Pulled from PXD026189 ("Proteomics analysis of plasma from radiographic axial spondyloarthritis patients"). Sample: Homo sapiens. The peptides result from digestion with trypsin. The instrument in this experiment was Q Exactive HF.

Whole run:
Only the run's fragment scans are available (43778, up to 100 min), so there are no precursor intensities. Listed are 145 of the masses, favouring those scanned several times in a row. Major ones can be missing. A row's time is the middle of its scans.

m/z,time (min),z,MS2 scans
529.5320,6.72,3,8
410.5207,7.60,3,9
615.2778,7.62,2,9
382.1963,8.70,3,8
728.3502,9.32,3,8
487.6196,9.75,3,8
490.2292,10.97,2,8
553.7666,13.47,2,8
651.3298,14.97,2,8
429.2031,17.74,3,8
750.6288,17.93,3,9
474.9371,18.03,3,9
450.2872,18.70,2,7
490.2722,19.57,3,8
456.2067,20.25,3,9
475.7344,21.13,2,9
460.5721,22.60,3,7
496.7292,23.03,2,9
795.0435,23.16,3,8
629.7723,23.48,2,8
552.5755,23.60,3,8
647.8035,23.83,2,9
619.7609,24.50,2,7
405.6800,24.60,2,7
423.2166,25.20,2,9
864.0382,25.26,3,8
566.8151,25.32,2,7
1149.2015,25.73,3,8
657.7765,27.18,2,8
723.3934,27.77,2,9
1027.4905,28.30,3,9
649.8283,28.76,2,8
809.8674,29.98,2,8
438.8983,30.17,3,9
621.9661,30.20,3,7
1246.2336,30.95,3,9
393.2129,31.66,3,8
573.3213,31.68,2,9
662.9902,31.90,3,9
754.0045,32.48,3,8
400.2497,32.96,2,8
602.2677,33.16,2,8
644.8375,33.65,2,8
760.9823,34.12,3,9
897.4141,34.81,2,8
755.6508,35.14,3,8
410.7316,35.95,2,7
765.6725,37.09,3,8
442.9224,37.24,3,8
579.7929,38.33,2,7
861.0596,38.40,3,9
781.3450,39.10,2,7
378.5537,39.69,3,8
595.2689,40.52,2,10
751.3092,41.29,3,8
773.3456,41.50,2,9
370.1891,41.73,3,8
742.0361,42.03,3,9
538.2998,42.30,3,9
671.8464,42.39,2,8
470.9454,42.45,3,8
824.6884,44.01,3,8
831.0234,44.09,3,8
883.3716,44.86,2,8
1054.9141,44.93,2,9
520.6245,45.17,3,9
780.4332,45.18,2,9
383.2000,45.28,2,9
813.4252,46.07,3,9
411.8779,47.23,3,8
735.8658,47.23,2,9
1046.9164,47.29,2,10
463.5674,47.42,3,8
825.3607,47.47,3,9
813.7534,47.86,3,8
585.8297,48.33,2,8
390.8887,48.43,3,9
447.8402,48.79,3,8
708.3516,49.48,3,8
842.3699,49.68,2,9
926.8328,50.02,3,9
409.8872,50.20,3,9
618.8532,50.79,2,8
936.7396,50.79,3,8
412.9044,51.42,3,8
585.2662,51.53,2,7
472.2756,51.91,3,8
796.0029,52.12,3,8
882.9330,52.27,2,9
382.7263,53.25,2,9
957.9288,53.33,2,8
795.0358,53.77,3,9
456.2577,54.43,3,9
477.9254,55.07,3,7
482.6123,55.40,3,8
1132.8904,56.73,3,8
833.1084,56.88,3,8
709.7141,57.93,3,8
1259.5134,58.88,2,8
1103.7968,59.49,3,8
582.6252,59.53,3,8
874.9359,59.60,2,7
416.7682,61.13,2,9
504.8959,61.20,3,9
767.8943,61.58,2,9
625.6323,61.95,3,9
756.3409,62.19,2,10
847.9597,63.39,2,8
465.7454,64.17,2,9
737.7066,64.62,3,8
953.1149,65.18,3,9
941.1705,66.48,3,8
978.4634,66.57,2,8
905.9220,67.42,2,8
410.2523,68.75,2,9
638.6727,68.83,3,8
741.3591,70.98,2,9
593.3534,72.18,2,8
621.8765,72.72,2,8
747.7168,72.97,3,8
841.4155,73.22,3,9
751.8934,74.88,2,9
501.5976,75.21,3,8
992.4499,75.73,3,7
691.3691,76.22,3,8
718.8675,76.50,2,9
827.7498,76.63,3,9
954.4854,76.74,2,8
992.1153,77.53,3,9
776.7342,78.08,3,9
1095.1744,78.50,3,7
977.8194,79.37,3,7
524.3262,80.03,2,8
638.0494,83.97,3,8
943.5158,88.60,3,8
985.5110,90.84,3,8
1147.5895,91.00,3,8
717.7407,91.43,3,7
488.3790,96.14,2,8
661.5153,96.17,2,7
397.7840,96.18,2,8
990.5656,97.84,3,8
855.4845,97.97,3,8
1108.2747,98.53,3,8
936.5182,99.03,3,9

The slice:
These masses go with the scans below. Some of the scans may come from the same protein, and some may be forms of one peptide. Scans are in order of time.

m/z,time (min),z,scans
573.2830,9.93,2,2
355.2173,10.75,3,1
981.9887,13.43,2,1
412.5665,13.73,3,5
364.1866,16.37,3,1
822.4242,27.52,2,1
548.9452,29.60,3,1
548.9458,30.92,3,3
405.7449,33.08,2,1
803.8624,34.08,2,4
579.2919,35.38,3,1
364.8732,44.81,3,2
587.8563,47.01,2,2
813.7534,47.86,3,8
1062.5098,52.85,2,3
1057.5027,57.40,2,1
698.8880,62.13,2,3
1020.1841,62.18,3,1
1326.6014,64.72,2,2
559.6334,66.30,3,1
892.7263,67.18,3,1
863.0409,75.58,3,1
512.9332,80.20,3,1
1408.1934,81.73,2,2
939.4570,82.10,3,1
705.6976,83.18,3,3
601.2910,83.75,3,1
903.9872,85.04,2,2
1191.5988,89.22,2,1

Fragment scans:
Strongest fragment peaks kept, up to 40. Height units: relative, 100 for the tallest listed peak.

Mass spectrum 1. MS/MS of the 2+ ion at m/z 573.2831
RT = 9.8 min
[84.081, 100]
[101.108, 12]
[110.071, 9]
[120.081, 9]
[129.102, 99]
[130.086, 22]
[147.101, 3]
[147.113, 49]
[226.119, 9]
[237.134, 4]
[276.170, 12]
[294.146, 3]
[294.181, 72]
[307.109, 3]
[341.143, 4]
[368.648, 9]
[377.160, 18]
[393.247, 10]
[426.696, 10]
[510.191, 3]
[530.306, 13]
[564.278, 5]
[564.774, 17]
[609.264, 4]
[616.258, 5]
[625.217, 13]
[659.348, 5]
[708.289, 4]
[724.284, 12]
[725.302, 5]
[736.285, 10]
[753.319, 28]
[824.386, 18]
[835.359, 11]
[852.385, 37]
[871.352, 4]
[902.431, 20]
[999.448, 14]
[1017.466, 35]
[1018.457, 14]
ID: KDNEQ[Deamidated]HVFK
Reliability: confident, 98%
Source protein: Complement factor B (CFB, P00751)
Fragment matches:
84.081  immonium K-NH3
101.108  a1
110.071  immonium H
120.081  immonium F
129.102  y1-H2O
130.086  y1-NH3
147.113  y1
226.119  b2-H2O
237.134  internal-HV
276.170  y2-H2O
294.181  y2
341.143  b3-NH3
368.648  b6-NH3^2
377.160  b6^2
393.247  y3
426.696  b7^2
510.191  internal-NEQ[Deamidated]H
530.306  y4
564.278  precursor-H2O^2
564.774  precursor-NH3^2
616.258  b5
659.348  y5
736.285  b6-NH3
753.319  b6
824.386  a7
835.359  b7-NH3
852.385  b7
902.431  y7
999.448  b8
1017.466  y8

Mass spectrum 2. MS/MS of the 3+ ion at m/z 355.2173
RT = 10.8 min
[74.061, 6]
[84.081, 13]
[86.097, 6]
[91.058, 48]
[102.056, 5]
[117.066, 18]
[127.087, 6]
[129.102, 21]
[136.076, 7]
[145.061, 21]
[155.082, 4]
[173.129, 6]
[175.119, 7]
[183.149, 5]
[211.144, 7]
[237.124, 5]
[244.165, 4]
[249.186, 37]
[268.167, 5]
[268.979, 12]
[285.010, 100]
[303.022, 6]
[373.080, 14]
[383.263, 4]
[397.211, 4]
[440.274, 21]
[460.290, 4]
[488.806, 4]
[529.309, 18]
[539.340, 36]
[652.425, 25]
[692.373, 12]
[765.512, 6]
ID: SGGPLIVHKR
Reliability: confident, 99%
Source protein: Complement factor B (CFB, P00751)
Fragment matches:
84.081  immonium K-NH3
86.097  immonium L/I
117.066  a2
145.061  b2
175.119  y1
268.167  internal-GPL
383.263  y6^2
440.274  y3
460.290  y8^2
488.806  y9^2
539.340  y4
652.425  y5
765.512  y6

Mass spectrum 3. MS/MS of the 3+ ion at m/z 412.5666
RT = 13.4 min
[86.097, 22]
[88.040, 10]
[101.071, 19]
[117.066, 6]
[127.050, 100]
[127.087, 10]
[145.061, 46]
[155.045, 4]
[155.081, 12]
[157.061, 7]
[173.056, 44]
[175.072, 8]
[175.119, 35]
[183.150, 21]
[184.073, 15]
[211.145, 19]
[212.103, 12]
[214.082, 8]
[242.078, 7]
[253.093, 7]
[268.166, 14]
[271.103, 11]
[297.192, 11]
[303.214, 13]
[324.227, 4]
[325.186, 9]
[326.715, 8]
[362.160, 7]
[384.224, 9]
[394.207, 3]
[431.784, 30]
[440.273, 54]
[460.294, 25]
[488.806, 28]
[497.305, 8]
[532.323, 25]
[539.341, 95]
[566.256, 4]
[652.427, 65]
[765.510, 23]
Relative to scan 2, this peptide measures about 172.05 Da heavier. Recurring here: that scan's y1, y3, y4, y5, y6, y8^2 and y9^2.
ID: GDSGGPLIVHKR
Reliability: confident, 99%
Source protein: Complement factor B (CFB, P00751)
Fragment matches:
86.097  immonium L/I
88.040  immonium D
127.087  internal-GP-CO
145.061  a2
155.045  b2-H2O
155.081  internal-GP
173.056  b2
175.119  y1
183.150  internal-PL-CO
211.145  internal-PL
212.103  internal-GGP
242.078  b3-H2O
268.166  internal-GPL
303.214  y2
324.227  internal-PLI
325.186  internal-GGPL
326.715  y5^2
431.784  y7^2
440.273  y3
460.294  y8^2
488.806  y9^2
532.323  y10^2
539.341  y4
566.256  b7-H2O
652.427  y5
765.510  y6

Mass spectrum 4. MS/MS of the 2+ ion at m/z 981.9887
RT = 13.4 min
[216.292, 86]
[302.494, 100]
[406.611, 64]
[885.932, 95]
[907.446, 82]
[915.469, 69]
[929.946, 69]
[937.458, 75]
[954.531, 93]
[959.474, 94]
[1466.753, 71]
ID: C[Carbamidomethyl]SIERRLSALC[Carbamidomethyl]HSTATV at M+2
Reliability: possible, 50%
Runners-up: something else [possible, 50%]
Source protein: Serine/threonine-protein kinase ULK2 (ULK2, Q8IYT8), if the peptide is right
Fragment matches:
915.469  b7
959.474  y9

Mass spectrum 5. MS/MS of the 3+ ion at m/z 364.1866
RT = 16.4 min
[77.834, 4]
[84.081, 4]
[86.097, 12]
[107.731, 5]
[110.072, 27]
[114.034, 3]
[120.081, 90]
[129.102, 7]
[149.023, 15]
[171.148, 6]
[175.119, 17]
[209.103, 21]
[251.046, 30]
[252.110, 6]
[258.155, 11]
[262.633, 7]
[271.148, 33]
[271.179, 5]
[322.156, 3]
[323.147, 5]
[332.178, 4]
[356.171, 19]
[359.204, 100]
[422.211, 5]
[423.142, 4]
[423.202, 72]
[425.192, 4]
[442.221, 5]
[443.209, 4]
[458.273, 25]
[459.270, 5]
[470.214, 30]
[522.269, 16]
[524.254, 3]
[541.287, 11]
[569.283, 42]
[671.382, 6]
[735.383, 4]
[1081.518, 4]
ID: FAHNVVTM[Oxidation]R
Reliability: confident, 99%
Source protein: Inter-alpha-trypsin inhibitor heavy chain H3 (ITIH3, Q06033)
Fragment matches:
110.072  immonium H
120.081  immonium F
175.119  y1
209.103  internal-AH
252.110  internal-HN
258.155  y2-CH4SO
322.156  y2
323.147  internal-AHN
356.171  b3
359.204  y3-CH4SO
422.211  internal-AHNV
423.202  y3
442.221  a4
458.273  y4-CH4SO
470.214  b4
522.269  y4
541.287  a5
569.283  b5
671.382  y6-CH4SO
735.383  y6

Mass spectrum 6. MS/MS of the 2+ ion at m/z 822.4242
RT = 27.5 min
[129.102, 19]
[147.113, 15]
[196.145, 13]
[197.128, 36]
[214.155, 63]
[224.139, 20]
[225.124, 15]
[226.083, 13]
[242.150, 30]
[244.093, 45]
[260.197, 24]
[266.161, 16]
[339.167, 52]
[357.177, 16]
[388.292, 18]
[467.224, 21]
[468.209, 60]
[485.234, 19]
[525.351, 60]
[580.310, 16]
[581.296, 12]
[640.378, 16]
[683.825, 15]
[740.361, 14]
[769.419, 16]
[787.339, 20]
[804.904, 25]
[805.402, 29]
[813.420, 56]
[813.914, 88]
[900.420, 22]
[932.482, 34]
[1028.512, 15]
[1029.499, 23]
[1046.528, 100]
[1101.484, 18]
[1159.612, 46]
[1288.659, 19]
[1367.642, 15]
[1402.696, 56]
ID: QLNEINYEDHKLK
Reliability: confident, 99%
Source protein: Complement factor B (CFB, P00751)
Fragment matches:
129.102  y1-H2O
147.113  y1
214.155  a2
224.139  b2-H2O
225.124  b2-NH3
226.083  internal-NE-H2O
242.150  b2
244.093  internal-NE
260.197  y2
266.161  internal-HK
339.167  b3-NH3
357.177  internal-LNE
388.292  y3
467.224  b4-H2O
468.209  b4-NH3
485.234  b4
525.351  y4
580.310  y9^2
581.296  b5-NH3
640.378  y5
683.825  b11-H2O^2
740.361  b12-H2O^2
769.419  y6
813.420  precursor-H2O^2
813.914  precursor-NH3^2
932.482  y7
1028.512  y8-H2O
1029.499  y8-NH3
1046.528  y8
1101.484  b9-H2O
1159.612  y9
1288.659  y10
1402.696  y11

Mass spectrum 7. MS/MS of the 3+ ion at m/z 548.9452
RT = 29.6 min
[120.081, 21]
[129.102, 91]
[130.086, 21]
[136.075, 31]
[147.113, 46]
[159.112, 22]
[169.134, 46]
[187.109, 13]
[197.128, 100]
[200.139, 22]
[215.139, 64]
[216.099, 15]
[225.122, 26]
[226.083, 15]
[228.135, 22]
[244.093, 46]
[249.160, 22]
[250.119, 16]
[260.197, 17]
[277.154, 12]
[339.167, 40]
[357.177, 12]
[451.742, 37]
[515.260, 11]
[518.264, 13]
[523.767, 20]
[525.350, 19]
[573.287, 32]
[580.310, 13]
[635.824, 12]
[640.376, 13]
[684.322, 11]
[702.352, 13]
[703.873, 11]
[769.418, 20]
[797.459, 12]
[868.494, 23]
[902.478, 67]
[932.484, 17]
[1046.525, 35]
Compared with scan 6, the neutral mass is about 0.98 Da heavier. The peaks in common include that scan's y1, y2, y4, y5, y6, y7, y8 and y9^2.
ID: QLN[Deamidated]EINYEDHKLK
Reliability: likely, 70%
Runners-up: Q[Deamidated]LNEINYEDHKLK [unlikely, 25%]
Source protein: Complement factor B (CFB, P00751)
Fragment matches for the first candidate:
129.102  y1-H2O
130.086  y1-NH3
136.075  immonium Y
147.113  y1
225.122  b2-NH3
260.197  y2
339.167  b3-H2O
357.177  b3
523.767  y8^2
525.350  y4
580.310  y9^2
635.824  y10-H2O^2
640.376  y5
684.322  b11-H2O^2
769.418  y6
932.484  y7
1046.525  y8

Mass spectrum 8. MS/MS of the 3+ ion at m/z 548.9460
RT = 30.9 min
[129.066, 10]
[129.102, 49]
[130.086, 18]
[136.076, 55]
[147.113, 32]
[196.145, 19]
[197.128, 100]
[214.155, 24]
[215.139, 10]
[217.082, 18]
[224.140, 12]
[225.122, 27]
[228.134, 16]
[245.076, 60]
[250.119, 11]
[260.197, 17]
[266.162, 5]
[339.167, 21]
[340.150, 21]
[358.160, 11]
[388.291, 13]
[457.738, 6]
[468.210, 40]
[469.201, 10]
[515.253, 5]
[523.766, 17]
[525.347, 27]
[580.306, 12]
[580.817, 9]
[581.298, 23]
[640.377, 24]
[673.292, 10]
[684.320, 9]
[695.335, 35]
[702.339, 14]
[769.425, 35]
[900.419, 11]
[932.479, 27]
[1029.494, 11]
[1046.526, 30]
Relative to scan 6, the neutral mass is about 0.98 Da heavier. The peaks in common include that scan's y2, y3, y4, y5, y6, y7, y8 and y9^2.
ID: QLN[Deamidated]EINYEDHKLK
Reliability: confident, 98%
Source protein: Complement factor B (CFB, P00751)
Fragment matches:
129.102  y1-H2O
130.086  y1-NH3
136.076  immonium Y
147.113  y1
214.155  a2
217.082  internal-N[Deamidated]E-CO
224.140  b2-H2O
225.122  b2-NH3
228.134  internal-IN
245.076  internal-N[Deamidated]E
260.197  y2
266.162  internal-HK
339.167  b3-H2O
340.150  b3-NH3
358.160  internal-LN[Deamidated]E
388.291  y3
457.738  y7-H2O^2
468.210  b4-H2O
515.253  y8-NH3^2
523.766  y8^2
525.347  y4
580.306  y9^2
581.298  b5-H2O
640.377  y5
684.320  b11-H2O^2
695.335  b6-H2O
702.339  y11^2
769.425  y6
932.479  y7
1029.494  y8-NH3
1046.526  y8

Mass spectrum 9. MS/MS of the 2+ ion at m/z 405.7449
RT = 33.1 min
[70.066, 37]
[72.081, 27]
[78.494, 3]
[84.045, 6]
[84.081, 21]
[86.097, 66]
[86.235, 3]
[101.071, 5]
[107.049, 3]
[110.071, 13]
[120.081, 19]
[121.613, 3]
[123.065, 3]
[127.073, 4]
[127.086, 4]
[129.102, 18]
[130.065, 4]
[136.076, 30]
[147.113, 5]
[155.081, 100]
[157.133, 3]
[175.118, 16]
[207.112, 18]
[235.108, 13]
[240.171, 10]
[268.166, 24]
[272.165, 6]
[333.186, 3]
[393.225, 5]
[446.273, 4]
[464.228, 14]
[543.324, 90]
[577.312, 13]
ID: PGIPIGTR
Reliability: confident, 98%
Source protein: Complement factor B (CFB, P00751)
Fragment matches:
70.066  immonium P
86.097  immonium L/I
127.086  a2
155.081  b2
175.118  y1
240.171  a3
268.166  b3
272.165  y5^2
333.186  y3
446.273  y4
543.324  y5

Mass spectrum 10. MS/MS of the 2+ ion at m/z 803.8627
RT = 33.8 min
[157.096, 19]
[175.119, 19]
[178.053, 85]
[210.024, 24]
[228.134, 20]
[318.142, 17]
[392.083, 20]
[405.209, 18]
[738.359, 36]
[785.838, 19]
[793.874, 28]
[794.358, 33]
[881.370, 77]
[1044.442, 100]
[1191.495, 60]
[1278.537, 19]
ID: VGATSFYSTC[Carbamidomethyl]QSNGK
Reliability: confident, 99%
Source protein: Complement C1s subcomponent (C1S, P09871)
Fragment matches:
157.096  b2
228.134  b3
405.209  y4
794.358  y7
881.370  y8
1044.442  y9
1191.495  y10
1278.537  y11

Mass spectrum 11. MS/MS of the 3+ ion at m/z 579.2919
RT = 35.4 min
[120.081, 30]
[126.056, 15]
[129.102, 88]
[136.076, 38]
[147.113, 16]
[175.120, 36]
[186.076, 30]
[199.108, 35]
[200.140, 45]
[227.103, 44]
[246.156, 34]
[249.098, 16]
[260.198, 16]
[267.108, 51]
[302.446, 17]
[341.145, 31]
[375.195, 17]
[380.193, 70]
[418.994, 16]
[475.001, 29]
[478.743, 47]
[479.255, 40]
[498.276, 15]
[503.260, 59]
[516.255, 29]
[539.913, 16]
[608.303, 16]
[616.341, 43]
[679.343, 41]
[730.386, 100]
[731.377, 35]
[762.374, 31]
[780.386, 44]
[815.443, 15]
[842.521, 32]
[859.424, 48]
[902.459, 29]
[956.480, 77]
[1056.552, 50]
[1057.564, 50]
ID: EHLVQ[Deamidated]ATPENLQEAR
Reliability: confident, 98%
Source protein: Inter-alpha-trypsin inhibitor heavy chain H3 (ITIH3, Q06033)
Fragment matches:
175.120  y1
199.108  internal-TP
227.103  internal-PE
246.156  y2
249.098  b2-H2O
267.108  b2
341.145  internal-PEN
375.195  y3
380.193  b3
478.743  y8^2
479.255  b4
503.260  y4
608.303  b5
616.341  y5
679.343  b6
730.386  y6
762.374  b7-H2O
780.386  b7
859.424  y7
956.480  y8

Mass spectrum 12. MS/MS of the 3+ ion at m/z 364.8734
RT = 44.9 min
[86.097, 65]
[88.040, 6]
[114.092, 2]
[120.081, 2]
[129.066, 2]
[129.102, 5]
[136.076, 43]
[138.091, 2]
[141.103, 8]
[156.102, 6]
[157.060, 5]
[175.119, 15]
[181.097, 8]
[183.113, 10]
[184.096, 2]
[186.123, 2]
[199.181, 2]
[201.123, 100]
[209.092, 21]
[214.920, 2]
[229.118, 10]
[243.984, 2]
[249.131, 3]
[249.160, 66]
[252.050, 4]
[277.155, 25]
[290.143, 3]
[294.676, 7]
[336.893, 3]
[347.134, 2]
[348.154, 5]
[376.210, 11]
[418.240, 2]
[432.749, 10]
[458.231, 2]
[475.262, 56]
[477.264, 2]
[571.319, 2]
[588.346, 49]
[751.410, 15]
ID: DLLYIGKDR
Reliability: confident, 99%
Source protein: Complement factor B (CFB, P00751)
Fragment matches:
86.097  immonium L/I
88.040  a1
136.076  immonium Y
175.119  y1
186.123  internal-GK
201.123  a2
229.118  b2
249.160  internal-LY-CO
277.155  internal-LY
290.143  y2
294.676  y5^2
376.210  y6^2
418.240  y3
432.749  y7^2
458.231  y4-NH3
475.262  y4
571.319  y5-NH3
588.346  y5
751.410  y6

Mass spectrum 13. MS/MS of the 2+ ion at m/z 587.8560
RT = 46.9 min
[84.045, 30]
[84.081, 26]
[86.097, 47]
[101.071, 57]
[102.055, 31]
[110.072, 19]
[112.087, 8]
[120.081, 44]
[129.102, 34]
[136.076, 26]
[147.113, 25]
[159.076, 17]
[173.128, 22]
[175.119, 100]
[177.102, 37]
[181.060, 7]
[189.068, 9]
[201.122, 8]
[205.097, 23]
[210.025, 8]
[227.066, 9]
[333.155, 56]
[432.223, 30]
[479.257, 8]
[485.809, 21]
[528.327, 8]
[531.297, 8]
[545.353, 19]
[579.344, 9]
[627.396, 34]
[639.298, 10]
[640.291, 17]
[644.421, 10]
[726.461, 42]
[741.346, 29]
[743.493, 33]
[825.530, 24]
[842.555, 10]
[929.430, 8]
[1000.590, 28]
ID: GFQVVVTLRR
Reliability: confident, 99%
Source protein: Complement C1s subcomponent (C1S, P09871)
Fragment matches:
84.045  immonium Q-NH3
86.097  immonium L/I
101.071  immonium Q
112.087  immonium R-NH3
120.081  immonium F
173.128  internal-VT-CO
175.119  y1
177.102  a2
201.122  internal-VT
205.097  b2
333.155  b3
432.223  b4
485.809  y8^2
528.327  y4-NH3
531.297  b5
545.353  y4
579.344  precursor-NH3^2
627.396  y5-NH3
644.421  y5
726.461  y6-NH3
743.493  y6
825.530  y7-NH3
842.555  y7
1000.590  b9

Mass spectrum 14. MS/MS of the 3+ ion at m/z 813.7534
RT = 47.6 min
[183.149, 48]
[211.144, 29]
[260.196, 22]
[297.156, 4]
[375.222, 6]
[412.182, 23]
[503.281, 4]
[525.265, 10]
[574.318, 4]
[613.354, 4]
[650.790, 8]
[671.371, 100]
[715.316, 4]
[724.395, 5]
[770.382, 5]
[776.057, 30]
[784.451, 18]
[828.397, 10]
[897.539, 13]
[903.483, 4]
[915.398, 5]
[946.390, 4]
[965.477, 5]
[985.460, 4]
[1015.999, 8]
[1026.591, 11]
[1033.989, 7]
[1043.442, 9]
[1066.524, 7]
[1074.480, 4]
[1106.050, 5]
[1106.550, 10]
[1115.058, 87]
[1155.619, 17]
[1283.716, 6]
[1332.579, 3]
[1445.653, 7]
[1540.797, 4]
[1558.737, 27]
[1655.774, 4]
ID: LPPTTTC[Carbamidomethyl]QQ[Deamidated]QKEELLPAQDIK
Reliability: possible, 45%
Runners-up: LPPTTTC[Carbamidomethyl]QQQ[Deamidated]KEELLPAQDIK [unlikely, 35%]; LPPTTTC[Carbamidomethyl]Q[Deamidated]QQKEELLPAQDIK [unlikely, 20%]
Source protein: Complement factor B (CFB, P00751)
Fragment matches for the first candidate:
183.149  a2
211.144  b2
260.196  y2
297.156  internal-PAQ
375.222  y3
412.182  internal-PAQD
503.281  y4
525.265  internal-PAQDI
574.318  y5
671.371  y6
776.057  y20^3
784.451  y7
828.397  b14^2
897.539  y8
965.477  y16^2
1015.999  y17^2
1026.591  y9
1066.524  y18^2
1106.050  y19-H2O^2
1106.550  y19-NH3^2
1115.058  y19^2
1155.619  y10
1283.716  y11
1540.797  y13
1655.774  b14

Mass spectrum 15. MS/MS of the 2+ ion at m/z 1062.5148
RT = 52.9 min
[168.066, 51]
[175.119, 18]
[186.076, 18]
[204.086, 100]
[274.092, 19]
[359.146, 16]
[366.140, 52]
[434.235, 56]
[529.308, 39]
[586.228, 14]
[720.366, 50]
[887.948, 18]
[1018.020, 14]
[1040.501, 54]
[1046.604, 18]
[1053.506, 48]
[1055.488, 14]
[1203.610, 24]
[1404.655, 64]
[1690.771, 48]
ID: YGQ[Deamidated]TIRPIC[Carbamidomethyl]LPC[Carbamidomethyl]TEGTTR
Reliability: probable, 85%
Runners-up: something else [unlikely, 15%]
Source protein: Complement factor B (CFB, P00751)
Fragment matches:
175.119  y1
434.235  y4
720.366  b6
887.948  y15^2
1053.506  precursor-H2O^2
1203.610  b10
1404.655  y12
1690.771  b14

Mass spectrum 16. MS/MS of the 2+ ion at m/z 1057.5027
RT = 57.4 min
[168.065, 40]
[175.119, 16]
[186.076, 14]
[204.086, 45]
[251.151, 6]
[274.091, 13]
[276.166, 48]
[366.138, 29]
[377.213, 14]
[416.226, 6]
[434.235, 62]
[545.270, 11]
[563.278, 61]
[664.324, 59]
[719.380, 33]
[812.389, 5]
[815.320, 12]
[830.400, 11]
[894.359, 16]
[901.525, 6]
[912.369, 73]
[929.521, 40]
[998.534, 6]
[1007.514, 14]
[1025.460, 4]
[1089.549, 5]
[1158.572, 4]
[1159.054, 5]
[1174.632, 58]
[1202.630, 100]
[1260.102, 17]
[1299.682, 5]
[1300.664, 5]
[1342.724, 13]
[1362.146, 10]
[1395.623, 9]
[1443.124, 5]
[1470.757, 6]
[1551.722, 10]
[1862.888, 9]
ID: YGQTIRPIC[Carbamidomethyl]LPC[Trioxidation]TEGTTR
Reliability: probable, 90%
Source protein: Complement factor B (CFB, P00751)
Fragment matches:
175.119  y1
276.166  y2
377.213  y3
416.226  y4-H2O
434.235  y4
545.270  b9^2
563.278  b5
664.324  y6
719.380  b6
815.320  y7
894.359  y8-H2O
901.525  a8
912.369  y8
929.521  b8
1025.460  y9
1089.549  b9
1174.632  a10
1202.630  b10
1299.682  b11
1395.623  y12
1551.722  b13

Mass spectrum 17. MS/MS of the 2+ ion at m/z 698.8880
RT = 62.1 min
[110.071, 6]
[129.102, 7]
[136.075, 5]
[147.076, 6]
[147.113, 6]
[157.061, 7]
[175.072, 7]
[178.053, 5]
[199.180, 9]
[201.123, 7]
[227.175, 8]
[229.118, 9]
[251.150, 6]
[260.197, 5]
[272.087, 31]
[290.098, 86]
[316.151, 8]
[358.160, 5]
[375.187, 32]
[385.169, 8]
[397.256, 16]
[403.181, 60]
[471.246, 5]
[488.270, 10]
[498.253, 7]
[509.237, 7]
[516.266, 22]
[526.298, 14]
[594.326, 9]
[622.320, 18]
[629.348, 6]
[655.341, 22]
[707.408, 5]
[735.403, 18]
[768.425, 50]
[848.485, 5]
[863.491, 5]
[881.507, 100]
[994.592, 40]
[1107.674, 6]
ID: TKVNWLAHNVSK
Reliability: probable, 85%
Runners-up: something else [unlikely, 15%]
Source protein: Phosphatidylinositol 4,5-bisphosphate 3-kinase catalytic subunit delta isoform (PIK3CD, O00329)
Fragment matches:
110.071  immonium H
129.102  y1-H2O
147.113  y1
629.348  b5
655.341  y6
768.425  y7

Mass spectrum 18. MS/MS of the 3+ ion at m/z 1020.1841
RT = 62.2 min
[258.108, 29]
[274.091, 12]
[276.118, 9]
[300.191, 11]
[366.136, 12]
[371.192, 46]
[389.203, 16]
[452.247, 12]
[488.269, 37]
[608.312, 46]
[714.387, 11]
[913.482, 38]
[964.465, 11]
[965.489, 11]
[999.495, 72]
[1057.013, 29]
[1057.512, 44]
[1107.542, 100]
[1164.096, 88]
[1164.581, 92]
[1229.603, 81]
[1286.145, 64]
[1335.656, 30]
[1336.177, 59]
ID: STSIVIMLTDGDANVGESRPEKIQENVR
Reliability: probable, 90%
Source protein: Inter-alpha-trypsin inhibitor heavy chain H3 (ITIH3, Q06033)
Fragment matches:
258.108  b3-H2O
276.118  b3
300.191  internal-SIV
371.192  b4-H2O
389.203  b4
488.269  b5
714.387  b7-H2O
913.482  y16^2
999.495  y18^2
1057.013  y19^2
1057.512  y19^2 M+1
1107.542  y20^2
1164.096  y21^2
1229.603  y22^2
1286.145  y23^2
1335.656  y24^2
1336.177  b25^2

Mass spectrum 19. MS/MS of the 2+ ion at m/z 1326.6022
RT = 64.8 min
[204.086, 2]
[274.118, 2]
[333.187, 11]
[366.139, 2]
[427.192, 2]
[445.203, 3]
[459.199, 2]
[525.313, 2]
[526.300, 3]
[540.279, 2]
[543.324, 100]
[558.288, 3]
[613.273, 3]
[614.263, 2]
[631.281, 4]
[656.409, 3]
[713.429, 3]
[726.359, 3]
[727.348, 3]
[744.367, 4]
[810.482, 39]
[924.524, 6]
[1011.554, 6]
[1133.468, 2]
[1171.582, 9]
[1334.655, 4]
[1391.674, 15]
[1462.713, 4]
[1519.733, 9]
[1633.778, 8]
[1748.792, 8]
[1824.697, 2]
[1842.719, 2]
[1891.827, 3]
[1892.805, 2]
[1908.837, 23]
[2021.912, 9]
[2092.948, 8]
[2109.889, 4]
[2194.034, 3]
Relative to scan 9, this peptide measures about 1841.71 Da heavier. The peaks in common include that scan's y3 and y5. Shifted by that mass: scan 9's b3 to 2109.889 (b20 here).
ID: WSGQTAIC[Carbamidomethyl]DNGAGYC[Carbamidomethyl]SNPGIPIGTR
Reliability: confident, 99%
Source protein: Complement factor B (CFB, P00751)
Fragment matches:
274.118  b2
333.187  y3
459.199  b4
525.313  y5-H2O
526.300  y5-NH3
543.324  y5
613.273  b6-H2O
614.263  b6-NH3
631.281  b6
656.409  y6
713.429  y7
726.359  b7-H2O
727.348  b7-NH3
744.367  b7
810.482  y8
924.524  y9
1011.554  y10
1133.468  b10
1171.582  y11
1334.655  y12
1391.674  y13
1462.713  y14
1519.733  y15
1633.778  y16
1748.792  y17
1824.697  b17-H2O
1842.719  b17
1891.827  y18-NH3
1908.837  y18
2021.912  y19
2092.948  y20
2109.889  b20

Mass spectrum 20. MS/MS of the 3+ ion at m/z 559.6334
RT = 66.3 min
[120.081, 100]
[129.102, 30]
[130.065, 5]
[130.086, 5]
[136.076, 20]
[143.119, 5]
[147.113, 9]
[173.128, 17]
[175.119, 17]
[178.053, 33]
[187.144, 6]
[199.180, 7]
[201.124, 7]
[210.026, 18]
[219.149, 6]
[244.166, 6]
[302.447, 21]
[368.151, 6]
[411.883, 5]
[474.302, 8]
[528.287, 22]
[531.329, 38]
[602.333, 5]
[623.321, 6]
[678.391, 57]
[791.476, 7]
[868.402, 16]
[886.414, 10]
ID: KVEDPESTLFGSVIR
Reliability: probable, 90%
Source protein: Complement C1s subcomponent (C1S, P09871)
Fragment matches:
120.081  immonium F
175.119  y1
474.302  y4
531.329  y5
678.391  y6
791.476  y7
868.402  b8-H2O
886.414  b8

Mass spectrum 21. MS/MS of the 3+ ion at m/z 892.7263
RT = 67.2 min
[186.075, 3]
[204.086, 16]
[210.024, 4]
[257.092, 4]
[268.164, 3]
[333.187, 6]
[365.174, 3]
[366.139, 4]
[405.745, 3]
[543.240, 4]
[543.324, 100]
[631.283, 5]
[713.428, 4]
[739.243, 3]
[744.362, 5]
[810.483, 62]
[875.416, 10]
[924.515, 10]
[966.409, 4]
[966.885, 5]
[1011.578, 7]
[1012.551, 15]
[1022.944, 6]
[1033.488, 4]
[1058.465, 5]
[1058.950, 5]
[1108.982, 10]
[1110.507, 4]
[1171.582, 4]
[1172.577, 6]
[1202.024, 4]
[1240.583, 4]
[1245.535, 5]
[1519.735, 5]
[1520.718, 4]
Relative to scan 19, this peptide measures about 23.97 Da heavier. Shared peaks include that scan's b7, y3, y5, y7, y8, y9, y11 and y15.
ID: WSGQTAIC[Carbamidomethyl]DNGAGYC[Carbamidomethyl]SNPGIPIGTR plus an aluminium ion in place of three protons (+23.958 Da), site not determined
Reliability: probable, 90%
Source protein: Complement factor B (CFB, P00751)
Fragment matches:
268.164  internal-PGI
333.187  y3
405.745  y8^2
543.324  y5
631.283  b6
713.428  y7
744.362  b7
810.483  y8
924.515  y9
966.885  y18^2
1058.950  y20^2
1171.582  y11
1202.024  y23^2
1245.535  y24^2
1519.735  y15

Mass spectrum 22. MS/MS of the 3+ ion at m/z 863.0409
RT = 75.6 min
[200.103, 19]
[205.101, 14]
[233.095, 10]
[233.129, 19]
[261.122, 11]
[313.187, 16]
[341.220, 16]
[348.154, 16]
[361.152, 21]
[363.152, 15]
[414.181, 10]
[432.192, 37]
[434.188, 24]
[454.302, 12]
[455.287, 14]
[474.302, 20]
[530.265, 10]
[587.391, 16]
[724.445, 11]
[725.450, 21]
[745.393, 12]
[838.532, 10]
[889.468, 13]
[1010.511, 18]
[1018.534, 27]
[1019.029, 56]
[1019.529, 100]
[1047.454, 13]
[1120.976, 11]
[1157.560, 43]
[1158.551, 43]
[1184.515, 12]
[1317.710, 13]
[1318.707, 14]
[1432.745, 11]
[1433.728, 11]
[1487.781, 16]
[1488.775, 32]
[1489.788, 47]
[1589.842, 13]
ID: SPYYN[Deamidated]VSDEISFHC[Carbamidomethyl]YDGYTLR
Reliability: possible, 45%
Runners-up: something else [possible, 55%]
Source protein: Complement factor B (CFB, P00751), if the peptide is right
Fragment matches:
348.154  b3
1047.454  y8
1184.515  y9

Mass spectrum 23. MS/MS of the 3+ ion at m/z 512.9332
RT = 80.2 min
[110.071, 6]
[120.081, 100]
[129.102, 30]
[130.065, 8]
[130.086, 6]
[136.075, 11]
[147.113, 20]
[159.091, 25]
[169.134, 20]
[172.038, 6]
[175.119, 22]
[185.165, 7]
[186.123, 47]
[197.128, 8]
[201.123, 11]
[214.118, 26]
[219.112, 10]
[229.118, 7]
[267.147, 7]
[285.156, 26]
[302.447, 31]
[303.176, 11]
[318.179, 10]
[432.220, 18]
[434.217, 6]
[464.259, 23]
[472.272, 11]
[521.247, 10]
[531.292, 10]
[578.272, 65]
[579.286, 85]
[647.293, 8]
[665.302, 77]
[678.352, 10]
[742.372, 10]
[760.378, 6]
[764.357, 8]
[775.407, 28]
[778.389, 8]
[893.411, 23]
ID: NVAFVIDISGSMAGR
Reliability: confident, 99%
Source protein: Inter-alpha-trypsin inhibitor heavy chain H3 (ITIH3, Q06033)
Fragment matches:
120.081  immonium F
175.119  y1
186.123  a2
201.123  internal-IS
214.118  b2
219.112  internal-AF
229.118  internal-ID
267.147  b3-H2O
285.156  b3
303.176  y3
318.179  internal-VAF
432.220  b4
434.217  y4
521.247  y5
531.292  b5
578.272  y6
647.293  y7-H2O
665.302  y7
742.372  b7-NH3
760.378  y8-H2O
778.389  y8
893.411  y9

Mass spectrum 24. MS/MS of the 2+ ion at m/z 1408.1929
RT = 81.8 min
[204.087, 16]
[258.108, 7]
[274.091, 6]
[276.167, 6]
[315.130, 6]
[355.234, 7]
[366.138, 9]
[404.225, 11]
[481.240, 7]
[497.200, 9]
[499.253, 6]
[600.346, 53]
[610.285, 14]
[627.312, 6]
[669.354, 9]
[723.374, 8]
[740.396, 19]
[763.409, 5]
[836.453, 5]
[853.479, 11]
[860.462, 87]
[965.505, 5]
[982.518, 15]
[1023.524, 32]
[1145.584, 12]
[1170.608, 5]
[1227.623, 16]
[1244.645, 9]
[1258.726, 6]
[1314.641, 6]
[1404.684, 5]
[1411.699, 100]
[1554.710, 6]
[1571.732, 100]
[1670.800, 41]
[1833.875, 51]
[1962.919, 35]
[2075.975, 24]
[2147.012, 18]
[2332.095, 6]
ID: LLQEGQALEYVC[Carbamidomethyl]PSGFYPYPVQTR
Reliability: confident, 99%
Source protein: Complement factor B (CFB, P00751)
Fragment matches:
258.108  internal-QE
276.167  y2
315.130  internal-QEG
355.234  b3
404.225  y3
600.346  y5
669.354  b6
723.374  b7-NH3
740.396  b7
763.409  y6
836.453  b8-NH3
853.479  b8
860.462  y7
965.505  b9-NH3
982.518  b9
1023.524  y8
1145.584  b10
1170.608  y9
1227.623  y10
1244.645  b11
1314.641  y11
1404.684  b12
1411.699  y12
1554.710  y13-NH3
1571.732  y13
1670.800  y14
1833.875  y15
1962.919  y16
2075.975  y17
2147.012  y18
2332.095  y20

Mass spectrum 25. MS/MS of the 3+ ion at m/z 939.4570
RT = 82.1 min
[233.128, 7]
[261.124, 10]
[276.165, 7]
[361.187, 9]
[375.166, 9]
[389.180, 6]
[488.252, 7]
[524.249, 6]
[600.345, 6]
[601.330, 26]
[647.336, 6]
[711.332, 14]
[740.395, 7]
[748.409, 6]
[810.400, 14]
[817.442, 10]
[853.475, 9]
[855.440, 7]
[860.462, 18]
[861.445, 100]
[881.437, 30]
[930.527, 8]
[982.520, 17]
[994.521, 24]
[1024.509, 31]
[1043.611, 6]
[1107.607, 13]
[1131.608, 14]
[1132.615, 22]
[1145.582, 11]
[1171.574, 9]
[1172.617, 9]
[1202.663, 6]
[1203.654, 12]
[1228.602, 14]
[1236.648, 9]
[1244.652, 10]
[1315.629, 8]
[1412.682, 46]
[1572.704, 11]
Relative to scan 24, the neutral mass is about 0.98 Da heavier. Shared peaks include scan 24's b7, b8, b9, b10, b11 and y2. Moved by the same mass: scan 24's y5 to 601.330, y7 to 861.445, y8 to 1024.509, y9 to 1171.574, y10 to 1228.602.
ID: LLQEGQALEYVC[Carbamidomethyl]PSGFYPYPVQ[Deamidated]TR
Reliability: probable, 95%
Source protein: Complement factor B (CFB, P00751)
Fragment matches:
233.128  internal-YP-CO
261.124  internal-YP
276.165  y2
389.180  internal-PSGF
601.330  y5
740.395  b7
853.475  b8
861.445  y7
982.520  b9
1024.509  y8
1145.582  b10
1171.574  y9
1228.602  y10
1244.652  b11
1315.629  y11
1412.682  y12
1572.704  y13

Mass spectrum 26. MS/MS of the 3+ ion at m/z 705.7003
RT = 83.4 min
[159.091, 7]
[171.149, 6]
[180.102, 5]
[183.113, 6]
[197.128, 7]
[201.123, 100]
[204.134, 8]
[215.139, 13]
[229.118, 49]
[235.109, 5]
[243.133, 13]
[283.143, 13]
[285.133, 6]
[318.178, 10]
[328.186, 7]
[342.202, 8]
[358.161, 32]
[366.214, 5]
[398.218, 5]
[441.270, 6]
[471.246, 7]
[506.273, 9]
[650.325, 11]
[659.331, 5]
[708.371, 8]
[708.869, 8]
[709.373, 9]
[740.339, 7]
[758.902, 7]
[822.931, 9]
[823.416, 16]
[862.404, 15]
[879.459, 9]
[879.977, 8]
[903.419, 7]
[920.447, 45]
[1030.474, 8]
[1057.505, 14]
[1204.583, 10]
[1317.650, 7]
ID: DLEIEVVLFHPN[Deamidated]YNINGK
Reliability: likely, 75%
Runners-up: DLEIEVVLFHPNYN[Deamidated]INGK [unlikely, 15%]
Source protein: Complement factor B (CFB, P00751)
Fragment matches for the first candidate:
201.123  a2
204.134  y2
215.139  internal-LE-CO
229.118  b2
243.133  internal-LE
285.133  internal-FH
318.178  y3
328.186  internal-EVV
342.202  internal-IEV
358.161  b3
398.218  internal-LFH
441.270  internal-IEVV
471.246  b4
659.331  y11^2
708.371  y6
708.869  y12^2
709.373  y12^2 M+1
822.931  y14^2
879.459  y15^2
903.419  y8-NH3
920.447  y8
1057.505  y9
1204.583  y10
1317.650  y11

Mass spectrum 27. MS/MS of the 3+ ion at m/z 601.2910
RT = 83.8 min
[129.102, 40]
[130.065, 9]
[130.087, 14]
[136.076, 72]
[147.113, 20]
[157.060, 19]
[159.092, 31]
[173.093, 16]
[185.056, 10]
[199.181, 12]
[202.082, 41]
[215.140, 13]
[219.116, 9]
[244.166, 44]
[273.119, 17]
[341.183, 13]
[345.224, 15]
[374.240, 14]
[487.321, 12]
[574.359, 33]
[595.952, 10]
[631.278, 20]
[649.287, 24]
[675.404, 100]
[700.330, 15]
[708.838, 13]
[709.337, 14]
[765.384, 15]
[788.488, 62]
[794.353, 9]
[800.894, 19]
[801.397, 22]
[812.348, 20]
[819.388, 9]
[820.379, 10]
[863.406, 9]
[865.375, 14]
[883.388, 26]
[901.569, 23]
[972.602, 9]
ID: SNALDIIFQTDLTGQK, carrying a calcium ion in place of two protons (+37.947 Da) at an undetermined site
Reliability: possible, 40%
Runners-up: something else [possible, 60%]
Source protein: Complement C1s subcomponent (C1S, P09871), if the peptide is right
Fragment matches:
129.102  y1-H2O
130.087  y1-NH3
147.113  y1
185.056  b2-NH3
202.082  b2
273.119  b3
700.330  y12-NH3^2
708.838  y12^2
709.337  y12^2 M+1
765.384  y13^2
800.894  y14^2
801.397  y14^2 M+1

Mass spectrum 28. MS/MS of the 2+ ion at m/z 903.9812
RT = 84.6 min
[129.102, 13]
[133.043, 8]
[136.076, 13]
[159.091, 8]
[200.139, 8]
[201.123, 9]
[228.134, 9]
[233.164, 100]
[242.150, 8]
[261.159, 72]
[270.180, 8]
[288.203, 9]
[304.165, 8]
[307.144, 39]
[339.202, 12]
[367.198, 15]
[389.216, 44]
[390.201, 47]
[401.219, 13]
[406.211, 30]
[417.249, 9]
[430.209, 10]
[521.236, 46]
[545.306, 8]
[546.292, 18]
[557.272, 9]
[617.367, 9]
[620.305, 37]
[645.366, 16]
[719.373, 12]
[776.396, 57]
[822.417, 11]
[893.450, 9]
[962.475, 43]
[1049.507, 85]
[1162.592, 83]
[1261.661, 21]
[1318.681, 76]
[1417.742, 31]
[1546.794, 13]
ID: FIQ[Deamidated]VGVISWGVVDVC[Carbamidomethyl]K
Reliability: confident, 98%
Source protein: Complement factor B (CFB, P00751)
Fragment matches:
129.102  y1-H2O
133.043  immonium C(cam)
159.091  immonium W
201.123  internal-IS
233.164  a2
261.159  b2
270.180  internal-GVI
307.144  y2
390.201  b3
406.211  y3
430.209  internal-SWGV
521.236  y4
546.292  b5
617.367  a6
620.305  y5
645.366  b6
719.373  y6
776.396  y7
962.475  y8
1049.507  y9
1162.592  y10
1261.661  y11
1318.681  y12
1417.742  y13
1546.794  y14

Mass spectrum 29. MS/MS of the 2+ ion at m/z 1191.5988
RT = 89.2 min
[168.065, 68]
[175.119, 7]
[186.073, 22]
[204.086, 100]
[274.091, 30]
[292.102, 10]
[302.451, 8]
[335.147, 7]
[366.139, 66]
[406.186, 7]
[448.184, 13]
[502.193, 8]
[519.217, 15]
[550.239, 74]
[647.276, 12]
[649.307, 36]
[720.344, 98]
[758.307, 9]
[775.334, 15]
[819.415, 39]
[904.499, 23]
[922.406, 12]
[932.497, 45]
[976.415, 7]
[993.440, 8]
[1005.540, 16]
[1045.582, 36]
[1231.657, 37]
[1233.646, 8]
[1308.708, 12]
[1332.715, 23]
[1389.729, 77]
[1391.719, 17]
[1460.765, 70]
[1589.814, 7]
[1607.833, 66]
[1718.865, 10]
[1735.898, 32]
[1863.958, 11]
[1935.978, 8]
ID: ANFDAQQFAGTWLLVAVGSAC[Carbamidomethyl]R
Reliability: probable, 90%
Source protein: Complement component C8 gamma chain (C8G, P07360)
Fragment matches:
175.119  y1
335.147  y2
406.186  y3
448.184  b4
502.193  b5-NH3
519.217  b5
550.239  y5
647.276  b6
649.307  y6
720.344  y7
758.307  b7-NH3
775.334  b7
819.415  y8
922.406  b8
932.497  y9
976.415  b9-NH3
993.440  b9
1045.582  y10
1231.657  y11
1332.715  y12
1389.729  y13
1460.765  y14
1589.814  y15-H2O
1607.833  y15
1718.865  y16-NH3
1735.898  y16
1863.958  y17

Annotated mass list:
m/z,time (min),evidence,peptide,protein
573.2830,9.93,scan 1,KDNEQ[Deamidated]HVFK,CFB
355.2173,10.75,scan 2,SGGPLIVHKR,CFB
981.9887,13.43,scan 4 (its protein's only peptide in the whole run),C[Carbamidomethyl]SIERRLSALC[Carbamidomethyl]HSTATV at M+2 (uncertain),"ULK2, if the peptide is right (rests on one peptide)"
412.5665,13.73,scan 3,GDSGGPLIVHKR,CFB
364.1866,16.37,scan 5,FAHNVVTM[Oxidation]R,ITIH3
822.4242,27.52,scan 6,QLNEINYEDHKLK,CFB
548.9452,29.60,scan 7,QLN[Deamidated]EINYEDHKLK (site uncertain),CFB
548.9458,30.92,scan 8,QLN[Deamidated]EINYEDHKLK,CFB
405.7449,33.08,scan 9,PGIPIGTR,CFB
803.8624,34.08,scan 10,VGATSFYSTC[Carbamidomethyl]QSNGK,C1S
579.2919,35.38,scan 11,EHLVQ[Deamidated]ATPENLQEAR,ITIH3
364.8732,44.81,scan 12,DLLYIGKDR,CFB
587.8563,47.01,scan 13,GFQVVVTLRR,C1S
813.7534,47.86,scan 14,LPPTTTC[Carbamidomethyl]QQ[Deamidated]QKEELLPAQDIK (site uncertain),CFB
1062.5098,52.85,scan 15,YGQ[Deamidated]TIRPIC[Carbamidomethyl]LPC[Carbamidomethyl]TEGTTR,CFB
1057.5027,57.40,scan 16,YGQTIRPIC[Carbamidomethyl]LPC[Trioxidation]TEGTTR,CFB
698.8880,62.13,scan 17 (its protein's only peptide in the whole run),TKVNWLAHNVSK,PIK3CD (rests on one peptide)
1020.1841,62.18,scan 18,STSIVIMLTDGDANVGESRPEKIQENVR,ITIH3
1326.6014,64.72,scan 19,WSGQTAIC[Carbamidomethyl]DNGAGYC[Carbamidomethyl]SNPGIPIGTR,CFB
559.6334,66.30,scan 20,KVEDPESTLFGSVIR,C1S
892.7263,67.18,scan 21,WSGQTAIC[Carbamidomethyl]DNGAGYC[Carbamidomethyl]SNPGIPIGTR with an aluminium ion in place of three protons (+23.958 Da); the site is not settled,CFB
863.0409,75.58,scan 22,SPYYN[Deamidated]VSDEISFHC[Carbamidomethyl]YDGYTLR (only a guess),"CFB, if the peptide is right"
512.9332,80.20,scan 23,NVAFVIDISGSMAGR,ITIH3
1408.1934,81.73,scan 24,LLQEGQALEYVC[Carbamidomethyl]PSGFYPYPVQTR,CFB
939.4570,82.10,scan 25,LLQEGQALEYVC[Carbamidomethyl]PSGFYPYPVQ[Deamidated]TR,CFB
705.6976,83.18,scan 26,DLEIEVVLFHPN[Deamidated]YNINGK (site uncertain),CFB
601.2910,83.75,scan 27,SNALDIIFQTDLTGQK with a calcium ion in place of two protons (+37.947 Da) (unlocalised) (only a guess),"C1S, if the peptide is right"
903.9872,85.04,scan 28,FIQ[Deamidated]VGVISWGVVDVC[Carbamidomethyl]K,CFB
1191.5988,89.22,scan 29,ANFDAQQFAGTWLLVAVGSAC[Carbamidomethyl]R,C8G

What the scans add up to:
- Scans 1, 2, 3, 6, 7, 8, 9, 12, 14, 15, 16, 19, 21, 24, 25, 26 and 28: 12 peptides of Complement factor B (CFB, P00751). These scans cover residues 51-74, 151-175, 338-350, 407-415, 446-454, 547-564, 588-605, 609-629, 697-708 and 711-726 of its 764 residues. Scan 22 may belong here too.
- Scans 5, 11, 18 and 23: 4 peptides of Inter-alpha-trypsin inhibitor heavy chain H3 (ITIH3, Q06033). These scans cover residues 58-66, 284-298, 334-348 and 386-413 of its 890 residues.
- Scans 10, 13 and 20: 3 peptides of Complement C1s subcomponent (C1S, P09871). These scans cover residues 211-220, 332-346 and 369-383 of its 688 residues. Scan 27 may belong here too.